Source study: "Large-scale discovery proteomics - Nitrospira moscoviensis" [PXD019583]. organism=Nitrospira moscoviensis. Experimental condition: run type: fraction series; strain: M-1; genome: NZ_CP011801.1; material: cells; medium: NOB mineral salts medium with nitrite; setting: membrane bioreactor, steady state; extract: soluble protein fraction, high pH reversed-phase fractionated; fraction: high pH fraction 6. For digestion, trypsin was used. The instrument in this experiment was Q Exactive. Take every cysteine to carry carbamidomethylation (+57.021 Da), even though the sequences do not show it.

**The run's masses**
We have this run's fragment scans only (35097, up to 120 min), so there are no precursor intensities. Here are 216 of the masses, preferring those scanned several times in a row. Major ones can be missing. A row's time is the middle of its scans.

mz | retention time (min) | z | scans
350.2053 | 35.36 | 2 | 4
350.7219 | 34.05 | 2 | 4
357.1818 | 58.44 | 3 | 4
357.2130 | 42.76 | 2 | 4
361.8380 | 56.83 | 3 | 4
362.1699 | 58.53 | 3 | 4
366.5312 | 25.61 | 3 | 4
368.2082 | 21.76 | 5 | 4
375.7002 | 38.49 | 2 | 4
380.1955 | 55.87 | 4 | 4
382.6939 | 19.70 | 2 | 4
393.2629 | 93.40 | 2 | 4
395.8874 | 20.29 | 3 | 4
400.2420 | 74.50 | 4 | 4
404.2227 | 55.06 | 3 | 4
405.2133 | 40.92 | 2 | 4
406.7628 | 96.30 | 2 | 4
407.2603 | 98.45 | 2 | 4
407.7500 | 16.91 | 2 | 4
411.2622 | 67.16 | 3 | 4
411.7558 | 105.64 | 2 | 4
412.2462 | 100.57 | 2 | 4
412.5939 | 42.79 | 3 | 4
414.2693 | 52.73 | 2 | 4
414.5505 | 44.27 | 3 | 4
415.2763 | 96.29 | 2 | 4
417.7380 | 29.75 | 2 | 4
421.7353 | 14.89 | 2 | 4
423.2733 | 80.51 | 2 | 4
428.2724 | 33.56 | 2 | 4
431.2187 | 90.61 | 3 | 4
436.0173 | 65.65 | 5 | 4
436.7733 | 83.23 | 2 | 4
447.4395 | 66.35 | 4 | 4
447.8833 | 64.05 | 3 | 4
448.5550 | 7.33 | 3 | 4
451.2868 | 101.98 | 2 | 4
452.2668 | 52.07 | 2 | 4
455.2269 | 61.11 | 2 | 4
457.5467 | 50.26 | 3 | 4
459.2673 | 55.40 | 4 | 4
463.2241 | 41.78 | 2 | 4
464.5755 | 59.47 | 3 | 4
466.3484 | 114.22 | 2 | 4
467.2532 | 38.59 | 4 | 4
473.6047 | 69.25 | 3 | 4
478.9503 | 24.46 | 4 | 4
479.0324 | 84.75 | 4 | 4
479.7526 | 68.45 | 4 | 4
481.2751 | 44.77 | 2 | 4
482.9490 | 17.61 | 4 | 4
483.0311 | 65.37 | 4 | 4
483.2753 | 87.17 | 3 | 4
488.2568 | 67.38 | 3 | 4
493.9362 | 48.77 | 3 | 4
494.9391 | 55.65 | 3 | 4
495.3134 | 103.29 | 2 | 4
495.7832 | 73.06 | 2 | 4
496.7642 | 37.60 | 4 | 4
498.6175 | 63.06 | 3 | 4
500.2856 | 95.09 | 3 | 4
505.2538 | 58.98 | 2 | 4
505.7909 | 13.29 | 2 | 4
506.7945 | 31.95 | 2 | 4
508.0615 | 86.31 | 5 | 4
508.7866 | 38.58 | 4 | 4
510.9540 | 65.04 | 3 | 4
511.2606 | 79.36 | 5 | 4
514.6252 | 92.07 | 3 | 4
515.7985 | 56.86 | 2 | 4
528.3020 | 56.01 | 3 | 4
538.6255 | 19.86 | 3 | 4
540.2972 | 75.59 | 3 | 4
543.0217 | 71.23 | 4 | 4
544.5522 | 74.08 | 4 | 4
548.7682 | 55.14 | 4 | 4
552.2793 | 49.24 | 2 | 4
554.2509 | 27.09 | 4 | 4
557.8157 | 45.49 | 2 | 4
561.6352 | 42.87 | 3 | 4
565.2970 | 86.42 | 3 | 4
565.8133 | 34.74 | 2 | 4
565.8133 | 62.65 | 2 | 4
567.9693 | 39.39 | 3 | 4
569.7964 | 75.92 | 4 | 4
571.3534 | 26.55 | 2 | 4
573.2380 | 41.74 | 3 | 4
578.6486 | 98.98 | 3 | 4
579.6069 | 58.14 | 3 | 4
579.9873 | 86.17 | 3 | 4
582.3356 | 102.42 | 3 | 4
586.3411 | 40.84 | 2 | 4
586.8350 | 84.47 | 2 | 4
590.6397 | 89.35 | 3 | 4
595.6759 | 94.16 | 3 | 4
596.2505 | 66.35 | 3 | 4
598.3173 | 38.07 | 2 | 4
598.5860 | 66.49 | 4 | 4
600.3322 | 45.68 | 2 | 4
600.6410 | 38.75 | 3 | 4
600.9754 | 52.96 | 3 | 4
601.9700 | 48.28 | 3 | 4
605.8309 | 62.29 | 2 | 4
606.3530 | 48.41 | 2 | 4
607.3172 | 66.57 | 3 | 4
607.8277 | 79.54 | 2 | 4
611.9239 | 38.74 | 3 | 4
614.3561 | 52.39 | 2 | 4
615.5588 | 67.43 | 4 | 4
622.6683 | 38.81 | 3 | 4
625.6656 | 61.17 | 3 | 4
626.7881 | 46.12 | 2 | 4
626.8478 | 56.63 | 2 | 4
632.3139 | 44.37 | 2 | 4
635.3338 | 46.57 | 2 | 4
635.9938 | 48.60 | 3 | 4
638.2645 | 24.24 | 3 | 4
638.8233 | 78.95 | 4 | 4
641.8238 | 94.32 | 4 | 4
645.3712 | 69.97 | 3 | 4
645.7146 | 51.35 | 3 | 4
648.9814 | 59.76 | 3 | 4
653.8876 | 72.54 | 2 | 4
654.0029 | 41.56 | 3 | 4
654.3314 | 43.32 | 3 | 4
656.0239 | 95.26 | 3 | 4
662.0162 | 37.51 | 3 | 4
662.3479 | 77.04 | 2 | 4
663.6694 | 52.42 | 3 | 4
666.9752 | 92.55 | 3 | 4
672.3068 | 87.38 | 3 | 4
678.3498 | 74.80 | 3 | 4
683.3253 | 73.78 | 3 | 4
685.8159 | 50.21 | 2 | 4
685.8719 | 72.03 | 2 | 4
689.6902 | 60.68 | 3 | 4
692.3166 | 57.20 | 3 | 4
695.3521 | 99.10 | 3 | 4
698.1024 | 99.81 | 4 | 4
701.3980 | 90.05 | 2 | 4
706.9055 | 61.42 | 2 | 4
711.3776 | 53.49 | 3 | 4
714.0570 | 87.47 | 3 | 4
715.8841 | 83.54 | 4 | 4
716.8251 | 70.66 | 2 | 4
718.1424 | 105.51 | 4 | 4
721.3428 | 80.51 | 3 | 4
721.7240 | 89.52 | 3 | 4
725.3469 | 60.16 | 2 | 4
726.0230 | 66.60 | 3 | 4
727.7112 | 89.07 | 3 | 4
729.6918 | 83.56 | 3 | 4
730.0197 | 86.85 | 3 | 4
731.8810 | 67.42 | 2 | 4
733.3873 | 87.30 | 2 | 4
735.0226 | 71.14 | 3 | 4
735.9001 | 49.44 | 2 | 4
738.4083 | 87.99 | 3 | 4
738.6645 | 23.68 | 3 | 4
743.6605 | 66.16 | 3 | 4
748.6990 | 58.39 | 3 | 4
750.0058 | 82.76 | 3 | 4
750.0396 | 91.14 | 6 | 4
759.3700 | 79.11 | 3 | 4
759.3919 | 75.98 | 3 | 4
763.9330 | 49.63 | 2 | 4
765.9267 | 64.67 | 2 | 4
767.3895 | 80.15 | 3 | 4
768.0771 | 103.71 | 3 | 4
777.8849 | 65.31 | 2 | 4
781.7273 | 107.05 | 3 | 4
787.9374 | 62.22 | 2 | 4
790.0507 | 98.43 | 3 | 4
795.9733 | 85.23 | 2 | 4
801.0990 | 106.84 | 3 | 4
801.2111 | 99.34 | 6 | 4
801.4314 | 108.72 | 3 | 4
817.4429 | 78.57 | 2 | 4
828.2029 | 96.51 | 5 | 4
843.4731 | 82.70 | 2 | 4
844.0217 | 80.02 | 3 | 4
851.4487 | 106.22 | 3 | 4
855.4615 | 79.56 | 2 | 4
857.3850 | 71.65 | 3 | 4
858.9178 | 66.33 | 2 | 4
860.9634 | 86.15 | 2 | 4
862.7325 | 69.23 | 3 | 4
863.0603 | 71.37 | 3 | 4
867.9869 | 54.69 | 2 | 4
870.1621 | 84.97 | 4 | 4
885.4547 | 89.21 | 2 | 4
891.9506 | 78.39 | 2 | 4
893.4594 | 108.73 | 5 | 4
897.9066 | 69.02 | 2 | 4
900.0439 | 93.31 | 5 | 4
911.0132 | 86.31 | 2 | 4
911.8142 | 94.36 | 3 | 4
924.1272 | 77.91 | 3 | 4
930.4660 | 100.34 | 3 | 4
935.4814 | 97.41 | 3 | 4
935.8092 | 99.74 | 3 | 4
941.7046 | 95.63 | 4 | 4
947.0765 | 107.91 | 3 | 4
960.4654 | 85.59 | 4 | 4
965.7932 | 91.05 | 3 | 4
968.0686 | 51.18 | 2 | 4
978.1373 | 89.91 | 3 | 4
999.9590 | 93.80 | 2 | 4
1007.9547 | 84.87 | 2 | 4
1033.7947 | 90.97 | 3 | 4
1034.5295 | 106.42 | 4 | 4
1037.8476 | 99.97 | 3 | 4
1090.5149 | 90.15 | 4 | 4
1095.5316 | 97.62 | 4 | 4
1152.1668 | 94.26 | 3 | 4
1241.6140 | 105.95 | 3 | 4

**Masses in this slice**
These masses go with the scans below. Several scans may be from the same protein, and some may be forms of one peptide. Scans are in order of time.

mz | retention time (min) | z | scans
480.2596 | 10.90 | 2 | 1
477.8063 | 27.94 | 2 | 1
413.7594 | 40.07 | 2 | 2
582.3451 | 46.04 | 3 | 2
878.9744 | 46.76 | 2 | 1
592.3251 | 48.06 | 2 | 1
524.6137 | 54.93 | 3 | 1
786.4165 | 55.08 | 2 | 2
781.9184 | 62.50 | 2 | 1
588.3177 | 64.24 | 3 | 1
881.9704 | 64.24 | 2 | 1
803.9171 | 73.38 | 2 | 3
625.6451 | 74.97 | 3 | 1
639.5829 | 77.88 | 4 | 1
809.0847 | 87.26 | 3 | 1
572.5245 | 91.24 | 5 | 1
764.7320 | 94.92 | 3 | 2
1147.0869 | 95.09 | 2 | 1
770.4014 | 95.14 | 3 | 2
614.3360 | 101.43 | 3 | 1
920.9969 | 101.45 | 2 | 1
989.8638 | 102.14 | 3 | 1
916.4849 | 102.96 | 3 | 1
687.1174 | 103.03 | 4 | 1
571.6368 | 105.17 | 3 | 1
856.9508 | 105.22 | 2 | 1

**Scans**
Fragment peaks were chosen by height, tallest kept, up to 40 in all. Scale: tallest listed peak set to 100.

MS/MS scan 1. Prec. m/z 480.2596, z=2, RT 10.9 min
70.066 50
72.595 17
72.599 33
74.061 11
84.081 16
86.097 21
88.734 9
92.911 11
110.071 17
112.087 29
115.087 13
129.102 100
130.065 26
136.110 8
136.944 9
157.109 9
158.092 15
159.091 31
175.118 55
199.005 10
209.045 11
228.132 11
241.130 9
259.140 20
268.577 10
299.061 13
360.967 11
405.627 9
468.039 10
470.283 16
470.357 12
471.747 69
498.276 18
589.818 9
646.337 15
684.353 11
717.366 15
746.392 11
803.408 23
Identified fragments: imm. T at 74.06, imm. R-NH3 at 112.09, y1-H2O+ at 157.11, y1-NH3+ at 158.09, imm. W at 159.09, y1+ at 175.12, b5-NH3++ at 241.13, y2-NH3+ at 259.14, a5+ at 470.28, prec-NH3++ at 471.75, b5+ at 498.28, b6+ at 684.35, y6+ at 746.39, y7+ at 803.41
Peptide matches:
* RGGQVWTR (prob. 99%)
From: Large ribosomal subunit protein uL16 (rplP, A0A0K2G9J2)

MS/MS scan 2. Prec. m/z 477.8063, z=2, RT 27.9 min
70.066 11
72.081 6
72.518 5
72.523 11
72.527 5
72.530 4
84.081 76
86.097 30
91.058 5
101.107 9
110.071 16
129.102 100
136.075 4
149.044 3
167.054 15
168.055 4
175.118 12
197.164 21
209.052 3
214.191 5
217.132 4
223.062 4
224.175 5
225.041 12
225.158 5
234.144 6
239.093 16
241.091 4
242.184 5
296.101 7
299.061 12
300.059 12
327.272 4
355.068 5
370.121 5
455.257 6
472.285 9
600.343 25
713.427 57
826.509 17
Identified fragments: imm. P at 70.07, imm. K-NH3 at 84.08, imm. L/I at 86.10, a1+ at 101.11, y1+ at 175.12, a2+ at 214.19, b2-H2O+ at 224.18, b2-NH3+ at 225.16, b2+ at 242.18, a3+ at 327.27, y4-NH3+ at 455.26, y4+ at 472.29, y6+ at 600.34, y7+ at 713.43, y8+ at 826.51
Peptide matches:
* KILGAPSLR (prob. 99%)
From: Aspartate-semialdehyde dehydrogenase (asd, A0A0K2G9M1)

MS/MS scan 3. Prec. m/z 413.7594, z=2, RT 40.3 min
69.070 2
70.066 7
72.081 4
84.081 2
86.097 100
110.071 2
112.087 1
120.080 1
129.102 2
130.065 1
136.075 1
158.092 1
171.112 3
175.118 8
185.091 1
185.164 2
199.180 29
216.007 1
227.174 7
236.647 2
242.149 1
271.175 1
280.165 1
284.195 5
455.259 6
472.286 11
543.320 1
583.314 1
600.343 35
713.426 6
Compared with scan 2, the neutral mass is about 128.09 Da lighter. Recurring here: that scan's y1+, y4+, y6+ and y7+.
Identified fragments: imm. P at 70.07, imm. L/I at 86.10, imm. R-NH3 at 112.09, y1-NH3+ at 158.09, internal-LG at 171.11, y1+ at 175.12, internal-PS at 185.09, a2+ at 199.18, b2+ at 227.17, y4++ at 236.65, internal-LGA at 242.15, y2-NH3+ at 271.18, b3+ at 284.20, y4-NH3+ at 455.26, y4+ at 472.29, y5+ at 543.32, y6-NH3+ at 583.31, y6+ at 600.34, y7+ at 713.43
Peptide matches:
* ILGAPSLR (prob. 99%)
From: Aspartate-semialdehyde dehydrogenase (asd, A0A0K2G9M1)

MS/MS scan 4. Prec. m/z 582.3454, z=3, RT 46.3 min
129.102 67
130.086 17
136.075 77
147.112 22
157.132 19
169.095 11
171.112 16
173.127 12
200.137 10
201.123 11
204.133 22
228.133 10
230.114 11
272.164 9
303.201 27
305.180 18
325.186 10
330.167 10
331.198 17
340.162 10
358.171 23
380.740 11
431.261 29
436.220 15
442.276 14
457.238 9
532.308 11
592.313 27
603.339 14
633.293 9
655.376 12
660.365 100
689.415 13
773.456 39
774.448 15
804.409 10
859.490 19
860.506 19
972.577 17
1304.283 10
Identified fragments: b2++ at 129.10, y1-NH3+ at 130.09, imm. Y at 136.08, y1+ at 147.11, internal-PA at 169.10, internal-VA at 171.11, internal-TV-CO at 173.13, internal-TV at 201.12, y2+ at 204.13, internal-GAV at 228.13, internal-GAT at 230.11, y3+ at 303.20, y5+ at 431.26, y6+ at 532.31, y7+ at 603.34, y8+ at 660.37, y9+ at 773.46, b8+ at 859.49, b9+ at 972.58
Peptide matches:
* KKPAYTVAILGATGAVGK (prob. 99%)
From: Aspartate-semialdehyde dehydrogenase (asd, A0A0K2G9M1)

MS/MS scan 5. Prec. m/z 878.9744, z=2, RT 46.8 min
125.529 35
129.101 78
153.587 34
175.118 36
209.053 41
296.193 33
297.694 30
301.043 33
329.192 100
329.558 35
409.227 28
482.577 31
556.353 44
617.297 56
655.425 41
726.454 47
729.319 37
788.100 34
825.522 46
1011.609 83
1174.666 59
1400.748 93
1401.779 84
Identified fragments: y1+ at 175.12, y3+ at 329.19, y5+ at 556.35, y6+ at 655.43, y7+ at 726.45, b7-NH3+ at 729.32, y8+ at 825.52, y9+ at 1011.61, y10+ at 1174.67, y12+ at 1400.75
Peptide matches:
* GKGNPEYWVAVVKPGR (prob. 99%)
From: Large ribosomal subunit protein uL16 (rplP, A0A0K2G9J2)

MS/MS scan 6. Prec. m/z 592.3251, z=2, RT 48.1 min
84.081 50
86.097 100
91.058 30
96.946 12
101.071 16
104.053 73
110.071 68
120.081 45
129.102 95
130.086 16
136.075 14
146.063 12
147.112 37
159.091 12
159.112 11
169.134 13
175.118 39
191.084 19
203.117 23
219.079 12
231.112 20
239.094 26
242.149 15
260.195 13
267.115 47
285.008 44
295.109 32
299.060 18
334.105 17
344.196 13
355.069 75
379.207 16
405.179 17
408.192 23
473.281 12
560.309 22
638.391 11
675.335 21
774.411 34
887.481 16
Identified fragments: imm. K-NH3 at 84.08, imm. L/I at 86.10, imm. Q at 101.07, imm. M at 104.05, imm. H at 110.07, y1-H2O+ at 129.10, y1-NH3+ at 130.09, y1+ at 147.11, a2+ at 191.08, b2+ at 219.08, y2+ at 260.20, b3+ at 334.11, internal-IQH at 379.21, y5+ at 638.39
Peptide matches:
* MSDVIQHILK (prob. 98%)
From: histidine kinase (NITMOv2_2503, A0A0K2GD94)

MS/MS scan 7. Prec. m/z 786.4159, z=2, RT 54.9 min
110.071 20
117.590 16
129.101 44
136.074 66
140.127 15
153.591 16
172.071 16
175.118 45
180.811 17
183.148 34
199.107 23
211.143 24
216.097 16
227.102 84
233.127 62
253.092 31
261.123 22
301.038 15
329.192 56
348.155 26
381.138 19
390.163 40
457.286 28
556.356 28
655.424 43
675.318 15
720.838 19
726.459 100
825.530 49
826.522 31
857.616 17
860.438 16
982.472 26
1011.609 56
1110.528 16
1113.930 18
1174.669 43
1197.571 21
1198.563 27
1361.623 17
Compared with scan 5, the neutral mass is about 185.12 Da lighter. The peaks in common include scan 5's y1+, y3+, y5+, y6+, y7+, y8+, y9+ and y10+.
Identified fragments: imm. Y at 136.07, b2+ at 172.07, y1+ at 175.12, internal-PE-CO at 199.11, internal-PE at 227.10, y3+ at 329.19, b4-NH3+ at 381.14, internal-PEY at 390.16, y4+ at 457.29, y5+ at 556.36, y6+ at 655.42, y7+ at 726.46, y8+ at 825.53, y9+ at 1011.61, y10+ at 1174.67
Peptide matches:
* GNPEYWVAVVKPGR (prob. 99%)
From: Large ribosomal subunit protein uL16 (rplP, A0A0K2G9J2)

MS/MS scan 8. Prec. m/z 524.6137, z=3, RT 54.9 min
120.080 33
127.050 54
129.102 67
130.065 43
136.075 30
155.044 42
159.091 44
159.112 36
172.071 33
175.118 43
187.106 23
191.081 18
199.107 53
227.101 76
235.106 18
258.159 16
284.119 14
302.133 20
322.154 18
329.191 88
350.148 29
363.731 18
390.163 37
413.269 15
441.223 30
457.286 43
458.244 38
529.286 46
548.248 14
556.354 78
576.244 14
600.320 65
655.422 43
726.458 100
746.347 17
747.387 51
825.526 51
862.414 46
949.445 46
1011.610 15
Same neutral mass as scan 7, in a different charge state and at about the same time. The peaks in common include that scan's y1+, y3+, y4+, y5+, y6+, y7+, y8+ and y9+.
Identified fragments: imm. Y at 136.08, b2-NH3+ at 155.04, imm. W at 159.09, b2+ at 172.07, y1+ at 175.12, internal-PE-CO at 199.11, internal-PE at 227.10, internal-YW-CO at 322.15, y3+ at 329.19, internal-YW at 350.15, y7++ at 363.73, internal-PEY at 390.16, y8++ at 413.27, y4+ at 457.29, y5+ at 556.35, internal-PEYW at 576.24, y6+ at 655.42, y7+ at 726.46, internal-PEYWVA at 746.35, y8+ at 825.53, y9+ at 1011.61
Peptide matches:
* GNPEYWVAVVKPGR (prob. 99%)
From: Large ribosomal subunit protein uL16 (rplP, A0A0K2G9J2)

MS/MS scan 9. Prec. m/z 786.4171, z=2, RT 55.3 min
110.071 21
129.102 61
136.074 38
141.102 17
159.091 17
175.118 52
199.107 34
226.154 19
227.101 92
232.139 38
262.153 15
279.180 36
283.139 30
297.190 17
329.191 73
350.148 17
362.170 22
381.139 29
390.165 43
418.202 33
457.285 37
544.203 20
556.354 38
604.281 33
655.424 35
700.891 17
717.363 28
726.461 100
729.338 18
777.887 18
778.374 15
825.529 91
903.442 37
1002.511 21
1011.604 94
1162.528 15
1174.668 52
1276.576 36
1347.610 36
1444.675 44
The same neutral mass as scan 8, at another charge and at about the same time. Recurring here: that scan's y1+, y3+, y4+, y5+, y6+, y7+, y8+ and y9+.
Identified fragments: imm. Y at 136.07, imm. W at 159.09, y1+ at 175.12, internal-PE-CO at 199.11, internal-PE at 227.10, y2+ at 232.14, y3+ at 329.19, internal-YW at 350.15, b4-NH3+ at 381.14, internal-PEY at 390.17, y4+ at 457.29, b5-NH3+ at 544.20, y5+ at 556.35, y6+ at 655.42, y12++ at 700.89, y7+ at 726.46, y8+ at 825.53, y9+ at 1011.60, y10+ at 1174.67
Peptide matches:
* GNPEYWVAVVKPGR (prob. 99%)
From: Large ribosomal subunit protein uL16 (rplP, A0A0K2G9J2)
Probably co-isolated: KPANCVWLWGEGR, 2+, precursor 786.89. Ions: b2+ at 226.15, b3+ at 297.19, y4+ at 418.20, y5+ at 604.28, y6+ at 717.36, y7+ at 903.44, y8+ at 1002.51, y10+ at 1276.58, y12+ at 1444.68

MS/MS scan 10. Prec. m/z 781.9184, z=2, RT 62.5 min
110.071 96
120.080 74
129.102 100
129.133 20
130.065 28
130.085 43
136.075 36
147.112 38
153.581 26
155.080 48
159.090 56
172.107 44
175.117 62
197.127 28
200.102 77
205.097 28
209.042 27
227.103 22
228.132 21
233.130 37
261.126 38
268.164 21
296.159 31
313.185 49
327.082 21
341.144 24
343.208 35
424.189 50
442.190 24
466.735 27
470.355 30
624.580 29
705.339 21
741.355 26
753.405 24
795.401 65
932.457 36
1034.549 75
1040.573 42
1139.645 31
Identified fragments: imm. Y at 136.08, y1+ at 175.12, b2-CH4SO+ at 197.13, a2+ at 233.13, b2+ at 261.13, internal-QIA at 313.19, y3+ at 343.21, b3+ at 424.19, y10+ at 1040.57, y11+ at 1139.65
Peptide matches:
* M(+15.99)LYVGNTQIALPAR (prob. 90%)
From: Methyltransferase FkbM domain-containing protein (NITMOv2_3503, A0A0K2GG09)

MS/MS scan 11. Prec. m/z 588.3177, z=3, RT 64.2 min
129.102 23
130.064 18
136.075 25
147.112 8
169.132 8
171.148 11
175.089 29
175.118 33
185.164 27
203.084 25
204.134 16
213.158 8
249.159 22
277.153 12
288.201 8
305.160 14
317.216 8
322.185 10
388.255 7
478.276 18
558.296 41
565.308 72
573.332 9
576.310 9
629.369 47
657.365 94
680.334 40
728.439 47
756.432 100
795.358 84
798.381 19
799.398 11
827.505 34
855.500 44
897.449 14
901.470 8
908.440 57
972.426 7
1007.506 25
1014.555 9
Identified fragments: y1+ at 175.12, internal-VI-CO at 185.16, internal-VI at 213.16, y2-NH3+ at 305.16, y2+ at 322.19, y4+ at 478.28, b6+ at 558.30, y5+ at 565.31, a7+ at 629.37, b7+ at 657.37, y6+ at 680.33, a8+ at 728.44, b8+ at 756.43, y7+ at 795.36, a9+ at 827.51, b9+ at 855.50, y8+ at 908.44, y9+ at 1007.51
Peptide matches:
* RLGSSGVVVIDDSGVFR (prob. 99%)
From: Aspartate-semialdehyde dehydrogenase (asd, A0A0K2G9M1)
Probably co-isolated: MAVLAEHLNDVGQALGK, 3+, precursor 589.31. Ions: y1+ at 147.11, b2+ at 203.08, y2+ at 204.13, y3+ at 317.22, y4+ at 388.26, y6+ at 573.33, y9+ at 901.47, y10+ at 1014.56

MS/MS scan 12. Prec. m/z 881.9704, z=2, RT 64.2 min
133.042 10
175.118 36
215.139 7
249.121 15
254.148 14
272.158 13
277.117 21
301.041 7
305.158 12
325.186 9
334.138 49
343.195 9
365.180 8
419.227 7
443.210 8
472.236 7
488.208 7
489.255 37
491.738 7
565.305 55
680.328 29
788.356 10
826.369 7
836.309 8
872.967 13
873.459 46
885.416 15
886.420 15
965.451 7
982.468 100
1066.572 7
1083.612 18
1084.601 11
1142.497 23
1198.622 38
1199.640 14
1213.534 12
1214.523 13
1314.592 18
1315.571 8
The same neutral mass as scan 11, at another charge and at about the same time. Recurring here: scan 11's y1+, y5+ and y6+.
Identified fragments: y1+ at 175.12, y2-NH3+ at 305.16, internal-SGVV at 343.20, internal-VIDD at 443.21, y5+ at 565.31, y6+ at 680.33, prec-H2O++ at 872.97, prec-NH3++ at 873.46, b11-NH3+ at 1066.57, b11+ at 1083.61, b12+ at 1198.62
Peptide matches:
* RLGSSGVVVIDDSGVFR (prob. 60%)
From: Aspartate-semialdehyde dehydrogenase (asd, A0A0K2G9M1), if the peptide is right
Probably co-isolated: FEGLTACPPPSDWQR, 2+, precursor 880.90. Ions: b2+ at 277.12, b3+ at 334.14, y3+ at 489.26, y7+ at 885.42, y8+ at 982.47, y9+ at 1142.50, y10+ at 1213.53

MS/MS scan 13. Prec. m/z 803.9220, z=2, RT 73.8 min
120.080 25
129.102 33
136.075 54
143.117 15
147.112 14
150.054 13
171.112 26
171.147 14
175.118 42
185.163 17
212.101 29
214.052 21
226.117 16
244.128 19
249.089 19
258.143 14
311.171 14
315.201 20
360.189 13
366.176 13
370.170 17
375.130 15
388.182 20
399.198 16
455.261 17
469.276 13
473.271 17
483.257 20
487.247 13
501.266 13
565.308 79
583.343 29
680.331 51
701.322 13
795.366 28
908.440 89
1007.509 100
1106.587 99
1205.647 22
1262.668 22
Against scan 11, this peptide measures about 156.10 Da lighter. The peaks in common include that scan's y1+, y5+, y6+, y7+, y8+ and y9+. Moved by the same mass: scan 11's b7+ to 501.27 (b6+ here).
Identified fragments: imm. F at 120.08, a2+ at 143.12, b2+ at 171.11, y1+ at 175.12, internal-SGV-H2O at 226.12, internal-SGV at 244.13, b3+ at 258.14, a6+ at 473.27, b6-H2O+ at 483.26, b6+ at 501.27, y5+ at 565.31, y6+ at 680.33, y7+ at 795.37, y8+ at 908.44, y9+ at 1007.51, y10+ at 1106.59, y11+ at 1205.65, y12+ at 1262.67
Peptide matches:
* LGSSGVVVIDDSGVFR (prob. 99%)
From: Aspartate-semialdehyde dehydrogenase (asd, A0A0K2G9M1)

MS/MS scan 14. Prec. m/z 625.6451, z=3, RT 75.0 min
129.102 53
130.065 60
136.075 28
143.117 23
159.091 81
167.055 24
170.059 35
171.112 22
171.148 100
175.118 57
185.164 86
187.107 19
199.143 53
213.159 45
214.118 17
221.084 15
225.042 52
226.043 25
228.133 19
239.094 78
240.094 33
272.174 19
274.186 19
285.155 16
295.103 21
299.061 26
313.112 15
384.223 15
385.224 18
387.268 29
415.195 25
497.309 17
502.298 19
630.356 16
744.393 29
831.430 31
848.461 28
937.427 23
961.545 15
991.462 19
Identified fragments: imm. W at 159.09, a2+ at 171.15, y1+ at 175.12, b2+ at 199.14, y2+ at 274.19, b3+ at 385.22, y3+ at 387.27, internal-WLD at 415.20, y4+ at 502.30, y5+ at 630.36, y6+ at 744.39, y7+ at 831.43, y8+ at 991.46
Peptide matches:
* VVWLDVGNCSNQDLVR picked at isotope +1 (prob. 99%)
From: DUF5615 domain-containing protein (NITMOv2_3591, A0A0K2GGA5)

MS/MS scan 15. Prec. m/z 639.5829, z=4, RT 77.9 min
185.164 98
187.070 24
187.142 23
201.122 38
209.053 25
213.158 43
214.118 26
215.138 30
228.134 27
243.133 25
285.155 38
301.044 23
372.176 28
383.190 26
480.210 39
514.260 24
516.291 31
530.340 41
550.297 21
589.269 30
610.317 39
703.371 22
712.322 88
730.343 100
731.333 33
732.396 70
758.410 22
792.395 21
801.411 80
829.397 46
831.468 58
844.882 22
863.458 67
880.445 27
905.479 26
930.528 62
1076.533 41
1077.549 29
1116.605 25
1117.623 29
Identified fragments: internal-GLN at 285.16, internal-PN(+0.98)GL at 383.19, b4+ at 514.26, y4+ at 530.34, y9-NH3++ at 550.30, internal-PN(+0.98)GLNL at 610.32, b6-H2O+ at 712.32, b6+ at 730.34, y6+ at 732.40, a7+ at 801.41, b7+ at 829.40, y7+ at 831.47, y15++ at 863.46, y8+ at 930.53, y9+ at 1116.61
Peptide matches:
* IREDESVPN(+0.98)GLNLWVVSDNLRK picked at isotope +1 (prob. 75%)
* IREDESVPNGLN(+0.98)LWVVSDNLRK picked at isotope +1 (prob. 15%)
From: Aspartate-semialdehyde dehydrogenase (asd, A0A0K2G9M1)

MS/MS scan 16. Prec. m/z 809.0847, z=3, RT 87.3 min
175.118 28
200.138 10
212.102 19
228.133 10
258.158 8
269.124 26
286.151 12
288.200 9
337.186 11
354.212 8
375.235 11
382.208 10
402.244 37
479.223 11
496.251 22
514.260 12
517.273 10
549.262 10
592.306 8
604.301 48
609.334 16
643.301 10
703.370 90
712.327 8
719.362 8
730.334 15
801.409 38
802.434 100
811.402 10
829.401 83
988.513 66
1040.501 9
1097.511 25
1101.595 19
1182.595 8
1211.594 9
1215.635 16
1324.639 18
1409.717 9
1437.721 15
Identified fragments: y1+ at 175.12, internal-LN-CO at 200.14, internal-PN at 212.10, internal-LN at 228.13, internal-PNG at 269.12, internal-RE at 286.15, y2+ at 288.20, b3-NH3+ at 382.21, y3+ at 402.24, b4-H2O+ at 496.25, b4+ at 514.26, y4+ at 517.27, b10++ at 549.26, y5+ at 604.30, internal-PNGLNL at 609.33, b5+ at 643.30, y6+ at 703.37, b6-H2O+ at 712.33, b13++ at 719.36, b6+ at 730.33, a7+ at 801.41, y7+ at 802.43, b7-H2O+ at 811.40, b7+ at 829.40, y8+ at 988.51, b9+ at 1040.50, b10+ at 1097.51, y9+ at 1101.60, y10+ at 1215.64, b12+ at 1324.64, b13+ at 1437.72
Peptide matches:
* IREDESVPNGLNLWVVSDNLR (prob. 99%)
From: Aspartate-semialdehyde dehydrogenase (asd, A0A0K2G9M1)

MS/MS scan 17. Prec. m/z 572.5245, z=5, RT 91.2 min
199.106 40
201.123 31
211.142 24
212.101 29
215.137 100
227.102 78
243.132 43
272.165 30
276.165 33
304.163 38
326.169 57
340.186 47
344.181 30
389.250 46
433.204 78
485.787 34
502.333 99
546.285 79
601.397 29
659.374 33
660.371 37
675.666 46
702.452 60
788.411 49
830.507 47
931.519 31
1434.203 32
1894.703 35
Identified fragments: y2+ at 304.16, internal-ETL-H2O at 326.17, internal-ETL at 344.18, y3+ at 433.20, y4+ at 546.29, y5+ at 659.37, y5+ isotope at 660.37, y6+ at 788.41
Peptide matches:
* KKPAYTVAILGATGAVGKETLEILEER picked at isotope +1 (prob. 60%)
From: Aspartate-semialdehyde dehydrogenase (asd, A0A0K2G9M1), if the peptide is right

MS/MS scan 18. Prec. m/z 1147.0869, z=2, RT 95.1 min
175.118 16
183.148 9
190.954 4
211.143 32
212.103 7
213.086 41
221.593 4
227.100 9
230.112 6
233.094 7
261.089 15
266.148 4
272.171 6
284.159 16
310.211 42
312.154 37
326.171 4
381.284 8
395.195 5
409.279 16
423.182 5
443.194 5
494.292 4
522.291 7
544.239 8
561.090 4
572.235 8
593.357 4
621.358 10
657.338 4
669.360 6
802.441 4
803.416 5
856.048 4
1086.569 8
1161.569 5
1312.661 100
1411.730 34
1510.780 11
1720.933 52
Identified fragments: y1+ at 175.12, internal-PL-CO at 183.15, internal-PL at 211.14, internal-PD at 213.09, internal-EP at 227.10, a2+ at 233.09, b2+ at 261.09, y2+ at 272.17, internal-VPL at 310.21, internal-PDV at 312.15, internal-VPE at 326.17, internal-VPLV at 409.28, internal-PDVPL at 522.29, a5+ at 544.24, b5+ at 572.24, internal-PDVPLV at 621.36, y6-NH3+ at 657.34, y11+ at 1086.57, y13+ at 1312.66, y14+ at 1411.73, y17+ at 1720.93
Peptide matches:
* MEPDVPLVVPEVNAGALASMPR picked at isotope +1 (prob. 90%)
From: Aspartate-semialdehyde dehydrogenase (asd, A0A0K2G9M1)

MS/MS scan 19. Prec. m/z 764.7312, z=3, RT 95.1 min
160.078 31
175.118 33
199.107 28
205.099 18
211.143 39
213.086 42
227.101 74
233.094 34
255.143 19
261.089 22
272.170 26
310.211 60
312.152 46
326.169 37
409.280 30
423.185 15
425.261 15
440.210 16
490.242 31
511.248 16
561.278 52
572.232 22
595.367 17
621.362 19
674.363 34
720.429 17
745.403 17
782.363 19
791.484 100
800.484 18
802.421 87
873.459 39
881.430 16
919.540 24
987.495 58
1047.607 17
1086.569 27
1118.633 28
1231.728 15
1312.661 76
Identified fragments: y1+ at 175.12, internal-EP-CO at 199.11, internal-PL at 211.14, internal-PD at 213.09, internal-EP at 227.10, a2+ at 233.09, y2-NH3+ at 255.14, b2+ at 261.09, y2+ at 272.17, internal-VPL at 310.21, internal-PDV at 312.15, internal-VPE at 326.17, internal-VPLV at 409.28, internal-PEVN at 440.21, y4+ at 490.24, internal-PEVNA at 511.25, y5+ at 561.28, b5+ at 572.23, internal-PDVPLV at 621.36, y6+ at 674.36, y7+ at 745.40, b7+ at 782.36, y8+ at 802.42, y9+ at 873.46, b8+ at 881.43, y10+ at 987.50, y11+ at 1086.57, y13+ at 1312.66
Peptide matches:
* MEPDVPLVVPEVNAGALASMPR (prob. 90%)
From: Aspartate-semialdehyde dehydrogenase (asd, A0A0K2G9M1)

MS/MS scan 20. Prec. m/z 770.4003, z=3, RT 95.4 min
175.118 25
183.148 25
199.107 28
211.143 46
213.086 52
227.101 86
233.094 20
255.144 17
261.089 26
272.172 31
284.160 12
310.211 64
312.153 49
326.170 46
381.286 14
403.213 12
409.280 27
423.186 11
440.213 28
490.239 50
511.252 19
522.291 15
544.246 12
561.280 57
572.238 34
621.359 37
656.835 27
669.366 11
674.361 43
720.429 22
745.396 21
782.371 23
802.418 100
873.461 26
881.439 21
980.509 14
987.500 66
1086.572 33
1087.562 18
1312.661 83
Identified fragments: y1+ at 175.12, internal-PL-CO at 183.15, internal-EP-CO at 199.11, internal-PL at 211.14, internal-PD at 213.09, internal-EP at 227.10, a2+ at 233.09, y2-NH3+ at 255.14, b2+ at 261.09, y2+ at 272.17, internal-VPL at 310.21, internal-PDV at 312.15, y3+ at 403.21, internal-VPLV at 409.28, y4+ at 490.24, internal-PDVPL at 522.29, y5-NH3+ at 544.25, y5+ at 561.28, b5+ at 572.24, internal-PDVPLV at 621.36, y6+ at 674.36, y7+ at 745.40, b7+ at 782.37, y8+ at 802.42, y9+ at 873.46, b8+ at 881.44, b9+ at 980.51, y10+ at 987.50, y11+ at 1086.57
Peptide matches:
* MEPDVPLVVP(+15.99)EVNAGALASMPR picked at isotope +1 (prob. 70%)
* MEPDVP(+15.99)LVVPEVNAGALASMPR picked at isotope +1 (prob. 20%)
From: Aspartate-semialdehyde dehydrogenase (asd, A0A0K2G9M1)

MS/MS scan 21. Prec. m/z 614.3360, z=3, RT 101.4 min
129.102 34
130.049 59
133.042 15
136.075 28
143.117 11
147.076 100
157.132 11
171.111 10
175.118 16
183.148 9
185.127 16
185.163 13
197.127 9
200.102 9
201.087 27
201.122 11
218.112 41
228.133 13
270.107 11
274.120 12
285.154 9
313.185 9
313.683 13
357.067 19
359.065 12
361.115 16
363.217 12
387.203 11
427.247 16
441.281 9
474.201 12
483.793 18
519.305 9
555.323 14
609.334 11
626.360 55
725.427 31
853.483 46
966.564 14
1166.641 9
Identified fragments: y1-NH3+ at 130.05, imm. C(cam) at 133.04, internal-AV-CO at 143.12, y1+ at 147.08, internal-AL-CO at 157.13, internal-AV at 171.11, internal-AL at 185.13, y2-H2O+ at 200.10, y2-NH3+ at 201.09, y2+ at 218.11, internal-LN at 228.13, internal-CL at 274.12, internal-NAV at 285.15, internal-QIA at 313.19, b7++ at 313.68, internal-AEC at 361.12, b8++ at 363.22, internal-CLI at 387.20, b9++ at 427.25, b5+ at 441.28, internal-IAEC at 474.20, b10++ at 483.79, b11++ at 519.31, b6+ at 555.32, b7-NH3+ at 609.33, b7+ at 626.36, b8+ at 725.43, b9+ at 853.48, b10+ at 966.56, b12+ at 1166.64
Peptide matches:
* KGAALNAVQIAECLIAAQ (prob. 99%)
From: Aspartate-semialdehyde dehydrogenase (asd, A0A0K2G9M1)

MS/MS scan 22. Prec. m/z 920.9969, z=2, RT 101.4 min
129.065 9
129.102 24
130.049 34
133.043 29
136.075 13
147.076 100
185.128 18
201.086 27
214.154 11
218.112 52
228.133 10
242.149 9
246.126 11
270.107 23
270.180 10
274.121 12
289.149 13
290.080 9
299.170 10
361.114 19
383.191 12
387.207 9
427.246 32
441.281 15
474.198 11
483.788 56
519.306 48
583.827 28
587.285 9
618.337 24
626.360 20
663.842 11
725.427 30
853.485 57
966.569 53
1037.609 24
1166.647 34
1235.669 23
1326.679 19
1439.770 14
The same neutral mass as scan 21, in a different charge state and at about the same time. Shared peaks include that scan's b9+, b9++, b10+, b10++, b11++, b12+, y1+ and y2+.
Identified fragments: y1-H2O+ at 129.07, y1-NH3+ at 130.05, imm. C(cam) at 133.04, y1+ at 147.08, internal-AL at 185.13, y2-NH3+ at 201.09, internal-QI-CO at 214.15, y2+ at 218.11, internal-LN at 228.13, internal-QI at 242.15, internal-CL-CO at 246.13, internal-CL at 274.12, y3+ at 289.15, internal-EC at 290.08, internal-ALN at 299.17, internal-AEC at 361.11, internal-CLI at 387.21, b9++ at 427.25, b5+ at 441.28, internal-IAEC at 474.20, b10++ at 483.79, b11++ at 519.31, b12++ at 583.83, b7+ at 626.36, b13++ at 663.84, b8+ at 725.43, b9+ at 853.49, b10+ at 966.57, b11+ at 1037.61, b12+ at 1166.65, b13+ at 1326.68, b14+ at 1439.77
Peptide matches:
* KGAALNAVQIAECLIAAQ (prob. 99%)
From: Aspartate-semialdehyde dehydrogenase (asd, A0A0K2G9M1)

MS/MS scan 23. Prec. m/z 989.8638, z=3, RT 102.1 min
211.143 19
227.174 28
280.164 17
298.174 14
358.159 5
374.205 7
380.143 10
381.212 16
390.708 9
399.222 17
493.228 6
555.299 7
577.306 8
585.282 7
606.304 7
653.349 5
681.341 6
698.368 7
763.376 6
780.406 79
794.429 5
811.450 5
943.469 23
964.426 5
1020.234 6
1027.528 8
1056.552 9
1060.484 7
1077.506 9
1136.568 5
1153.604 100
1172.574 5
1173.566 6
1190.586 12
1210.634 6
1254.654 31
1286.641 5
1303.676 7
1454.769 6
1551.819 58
Identified fragments: internal-LP at 211.14, b2+ at 227.17, internal-LPS-H2O at 280.16, internal-LPS at 298.17, internal-LDE at 358.16, internal-PLY at 374.21, internal-SEY at 380.14, y7++ at 390.71, internal-PSIT at 399.22, internal-LSEY at 493.23, y5+ at 555.30, y10++ at 577.31, b6-NH3+ at 681.34, b6+ at 698.37, y7-NH3+ at 763.38, y7+ at 780.41, b7-NH3+ at 794.43, b7+ at 811.45, y8+ at 943.47, b9+ at 1027.53, y9+ at 1056.55, y10-NH3+ at 1136.57, y10+ at 1153.60, b10-H2O+ at 1172.57, b10-NH3+ at 1173.57, b10+ at 1190.59, y11+ at 1254.65, b11-NH3+ at 1286.64, b11+ at 1303.68, y13+ at 1454.77, y14+ at 1551.82
Peptide matches:
* LLLDENLSEYLLPSITPLYPQSGHVR (prob. 99%)
From: DUF5615 domain-containing protein (NITMOv2_3591, A0A0K2GGA5)

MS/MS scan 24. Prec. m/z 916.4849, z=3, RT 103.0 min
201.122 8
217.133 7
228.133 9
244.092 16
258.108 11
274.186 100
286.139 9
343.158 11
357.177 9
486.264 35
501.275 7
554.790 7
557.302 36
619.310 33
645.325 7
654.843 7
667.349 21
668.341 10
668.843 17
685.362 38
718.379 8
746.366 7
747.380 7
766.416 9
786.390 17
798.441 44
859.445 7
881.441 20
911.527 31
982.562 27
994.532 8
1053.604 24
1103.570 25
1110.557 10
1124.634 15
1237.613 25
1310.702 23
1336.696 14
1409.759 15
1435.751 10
Identified fragments: internal-LN at 228.13, internal-NE at 244.09, internal-GEA at 258.11, y2+ at 274.19, internal-AVD at 286.14, internal-DLN at 343.16, internal-LNE at 357.18, y4+ at 486.26, b11++ at 554.79, y5+ at 557.30, b12++ at 619.31, b7+ at 667.35, y6-NH3+ at 668.34, b13++ at 668.84, y6+ at 685.36, b14++ at 718.38, b8+ at 766.42, y7+ at 798.44, b9+ at 881.44, y8+ at 911.53, y9+ at 982.56, b10+ at 994.53, y10+ at 1053.60, y11+ at 1124.63, b12+ at 1237.61, y13+ at 1310.70, b13+ at 1336.70, y14+ at 1409.76, b14+ at 1435.75
Peptide matches:
* VDGRPAAVDLNEVVGEAAALLQAPDVR picked at isotope +2 (prob. 99%)
From: histidine kinase (NITMOv2_2503, A0A0K2GD94)

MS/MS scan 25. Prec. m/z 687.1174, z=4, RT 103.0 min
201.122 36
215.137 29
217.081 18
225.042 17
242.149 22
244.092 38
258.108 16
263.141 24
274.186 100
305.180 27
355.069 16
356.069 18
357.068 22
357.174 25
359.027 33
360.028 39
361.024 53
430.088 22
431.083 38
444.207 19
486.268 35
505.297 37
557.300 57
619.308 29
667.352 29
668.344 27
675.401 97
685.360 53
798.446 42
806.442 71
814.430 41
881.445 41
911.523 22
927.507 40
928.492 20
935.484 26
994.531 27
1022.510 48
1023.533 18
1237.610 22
Identified fragments: internal-AAV at 242.15, internal-GEA at 258.11, b5++ at 263.14, y2+ at 274.19, internal-LNE at 357.17, y4+ at 486.27, y5+ at 557.30, b12++ at 619.31, b7+ at 667.35, y6+ at 685.36, y7+ at 798.45, b9+ at 881.45, y8+ at 911.52, b10+ at 994.53, b12+ at 1237.61
Peptide matches:
* VDGRPAAVDLNEVVGEAAALLQAPDVR (prob. 90%)
From: histidine kinase (NITMOv2_2503, A0A0K2GD94)
Probably co-isolated: SLNEIKEILSEMGLSLGTK, 3+, precursor 688.04. Ions: b2+ at 201.12, y3+ at 305.18, b4+ at 444.21, y5+ at 505.30, y7+ at 675.40, y8+ at 806.44, b7+ at 814.43, b8+ at 927.51, y9+ at 935.48, y10+ at 1022.51

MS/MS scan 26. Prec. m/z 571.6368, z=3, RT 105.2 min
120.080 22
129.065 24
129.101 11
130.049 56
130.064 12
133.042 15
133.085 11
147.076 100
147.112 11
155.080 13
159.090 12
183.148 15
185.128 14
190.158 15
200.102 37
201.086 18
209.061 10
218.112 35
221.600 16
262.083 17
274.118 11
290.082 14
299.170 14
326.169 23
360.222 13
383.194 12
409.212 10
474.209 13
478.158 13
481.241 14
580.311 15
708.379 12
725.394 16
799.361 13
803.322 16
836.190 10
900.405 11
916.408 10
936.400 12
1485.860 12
Compared with scan 22, this peptide measures about 128.09 Da lighter. Shared peaks include scan 22's y1+ and y2+. Moved by the same mass: that scan's b9+ to 725.39 (b8+ here).
Identified fragments: b2+ at 129.07, y1-NH3+ at 130.05, imm. C(cam) at 133.04, y1+ at 147.08, internal-AL at 185.13, b3+ at 200.10, y2-NH3+ at 201.09, y2+ at 218.11, internal-EC-CO at 262.08, internal-CL at 274.12, internal-EC at 290.08, internal-ALN at 299.17, b6-NH3+ at 481.24, b7-NH3+ at 580.31, b8+ at 725.39
Peptide matches:
* GAALNAVQIAECLIAAQ (prob. 90%)
From: Aspartate-semialdehyde dehydrogenase (asd, A0A0K2G9M1)

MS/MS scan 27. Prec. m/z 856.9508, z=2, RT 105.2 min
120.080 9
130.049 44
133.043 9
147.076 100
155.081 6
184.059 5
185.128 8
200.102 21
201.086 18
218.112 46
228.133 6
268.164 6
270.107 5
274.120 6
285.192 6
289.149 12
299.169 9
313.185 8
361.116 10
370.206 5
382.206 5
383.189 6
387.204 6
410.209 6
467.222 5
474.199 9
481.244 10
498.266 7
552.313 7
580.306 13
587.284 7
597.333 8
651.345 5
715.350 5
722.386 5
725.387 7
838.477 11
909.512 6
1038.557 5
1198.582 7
Same neutral mass as scan 26, in a different charge state and at about the same time. The peaks in common include scan 26's b3+, b8+, y1+ and y2+.
Identified fragments: y1-NH3+ at 130.05, imm. C(cam) at 133.04, y1+ at 147.08, internal-AL at 185.13, b3+ at 200.10, y2-NH3+ at 201.09, y2+ at 218.11, internal-LN at 228.13, internal-CL at 274.12, a4+ at 285.19, y3+ at 289.15, internal-ALN at 299.17, b4+ at 313.19, internal-AEC at 361.12, internal-AALN at 370.21, internal-CLI at 387.20, internal-IAEC at 474.20, b6+ at 498.27, b7-NH3+ at 580.31, b7+ at 597.33, b8+ at 725.39, b9+ at 838.48, b10+ at 909.51, b11+ at 1038.56, b12+ at 1198.58
Peptide matches:
* GAALNAVQIAECLIAAQ (prob. 99%)
From: Aspartate-semialdehyde dehydrogenase (asd, A0A0K2G9M1)

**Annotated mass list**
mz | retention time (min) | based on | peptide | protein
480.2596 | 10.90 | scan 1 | RGGQVWTR | rplP
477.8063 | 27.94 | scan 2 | KILGAPSLR | asd
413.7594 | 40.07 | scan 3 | ILGAPSLR | asd
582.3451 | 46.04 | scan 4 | KKPAYTVAILGATGAVGK | asd
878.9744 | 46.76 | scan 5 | GKGNPEYWVAVVKPGR | rplP
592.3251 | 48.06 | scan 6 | MSDVIQHILK | histidine kinase (A0A0K2GD94)
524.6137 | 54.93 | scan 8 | GNPEYWVAVVKPGR | rplP
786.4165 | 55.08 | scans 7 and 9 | GNPEYWVAVVKPGR | rplP
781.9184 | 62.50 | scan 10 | M(+15.99)LYVGNTQIALPAR | Methyltransferase FkbM domain-containing protein (A0A0K2GG09)
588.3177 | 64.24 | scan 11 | RLGSSGVVVIDDSGVFR | asd
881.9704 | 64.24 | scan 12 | RLGSSGVVVIDDSGVFR (uncertain) | asd, if the peptide is right
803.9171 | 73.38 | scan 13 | LGSSGVVVIDDSGVFR | asd
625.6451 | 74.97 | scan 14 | VVWLDVGNCSNQDLVR picked at isotope +1 | DUF5615 domain-containing protein (A0A0K2GGA5)
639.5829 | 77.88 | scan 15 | IREDESVPN(+0.98)GLNLWVVSDNLRK picked at isotope +1 (uncertain) | asd
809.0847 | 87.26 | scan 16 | IREDESVPNGLNLWVVSDNLR | asd
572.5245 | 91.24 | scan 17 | KKPAYTVAILGATGAVGKETLEILEER picked at isotope +1 (uncertain) | asd, if the peptide is right
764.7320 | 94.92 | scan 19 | MEPDVPLVVPEVNAGALASMPR | asd
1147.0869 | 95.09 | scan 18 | MEPDVPLVVPEVNAGALASMPR picked at isotope +1 | asd
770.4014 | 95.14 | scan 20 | MEPDVPLVVP(+15.99)EVNAGALASMPR picked at isotope +1 (site uncertain) | asd
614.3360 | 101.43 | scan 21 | KGAALNAVQIAECLIAAQ | asd
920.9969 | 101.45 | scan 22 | KGAALNAVQIAECLIAAQ | asd
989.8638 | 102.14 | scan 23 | LLLDENLSEYLLPSITPLYPQSGHVR | DUF5615 domain-containing protein (A0A0K2GGA5)
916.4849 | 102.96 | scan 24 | VDGRPAAVDLNEVVGEAAALLQAPDVR picked at isotope +2 | histidine kinase (A0A0K2GD94)
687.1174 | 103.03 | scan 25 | VDGRPAAVDLNEVVGEAAALLQAPDVR | histidine kinase (A0A0K2GD94)
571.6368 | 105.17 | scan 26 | GAALNAVQIAECLIAAQ | asd
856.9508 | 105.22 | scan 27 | GAALNAVQIAECLIAAQ | asd

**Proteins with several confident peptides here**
- Scans 1, 5, 7, 8 and 9: 3 peptides of Large ribosomal subunit protein uL16 (rplP, A0A0K2G9J2). These scans cover residues 60-67 and 86-101 of its 144 residues.
- Scans 2, 3, 4, 11, 13, 15, 16, 18, 19, 20, 21, 22, 26 and 27: 10 peptides of Aspartate-semialdehyde dehydrogenase (asd, A0A0K2G9M1). These scans cover residues 4-21, 89-127, 226-234 and 303-341 of its 341 residues. Scans 12 and 17 may belong here too.
- Scans 6, 24 and 25: 2 peptides of histidine kinase (NITMOv2_2503, A0A0K2GD94). These scans cover residues 347-356 and 360-386 of its 528 residues.
- Scans 14 and 23: 2 peptides of DUF5615 domain-containing protein (NITMOv2_3591, A0A0K2GGA5). These scans cover residues 4-29 and 72-87 of its 116 residues.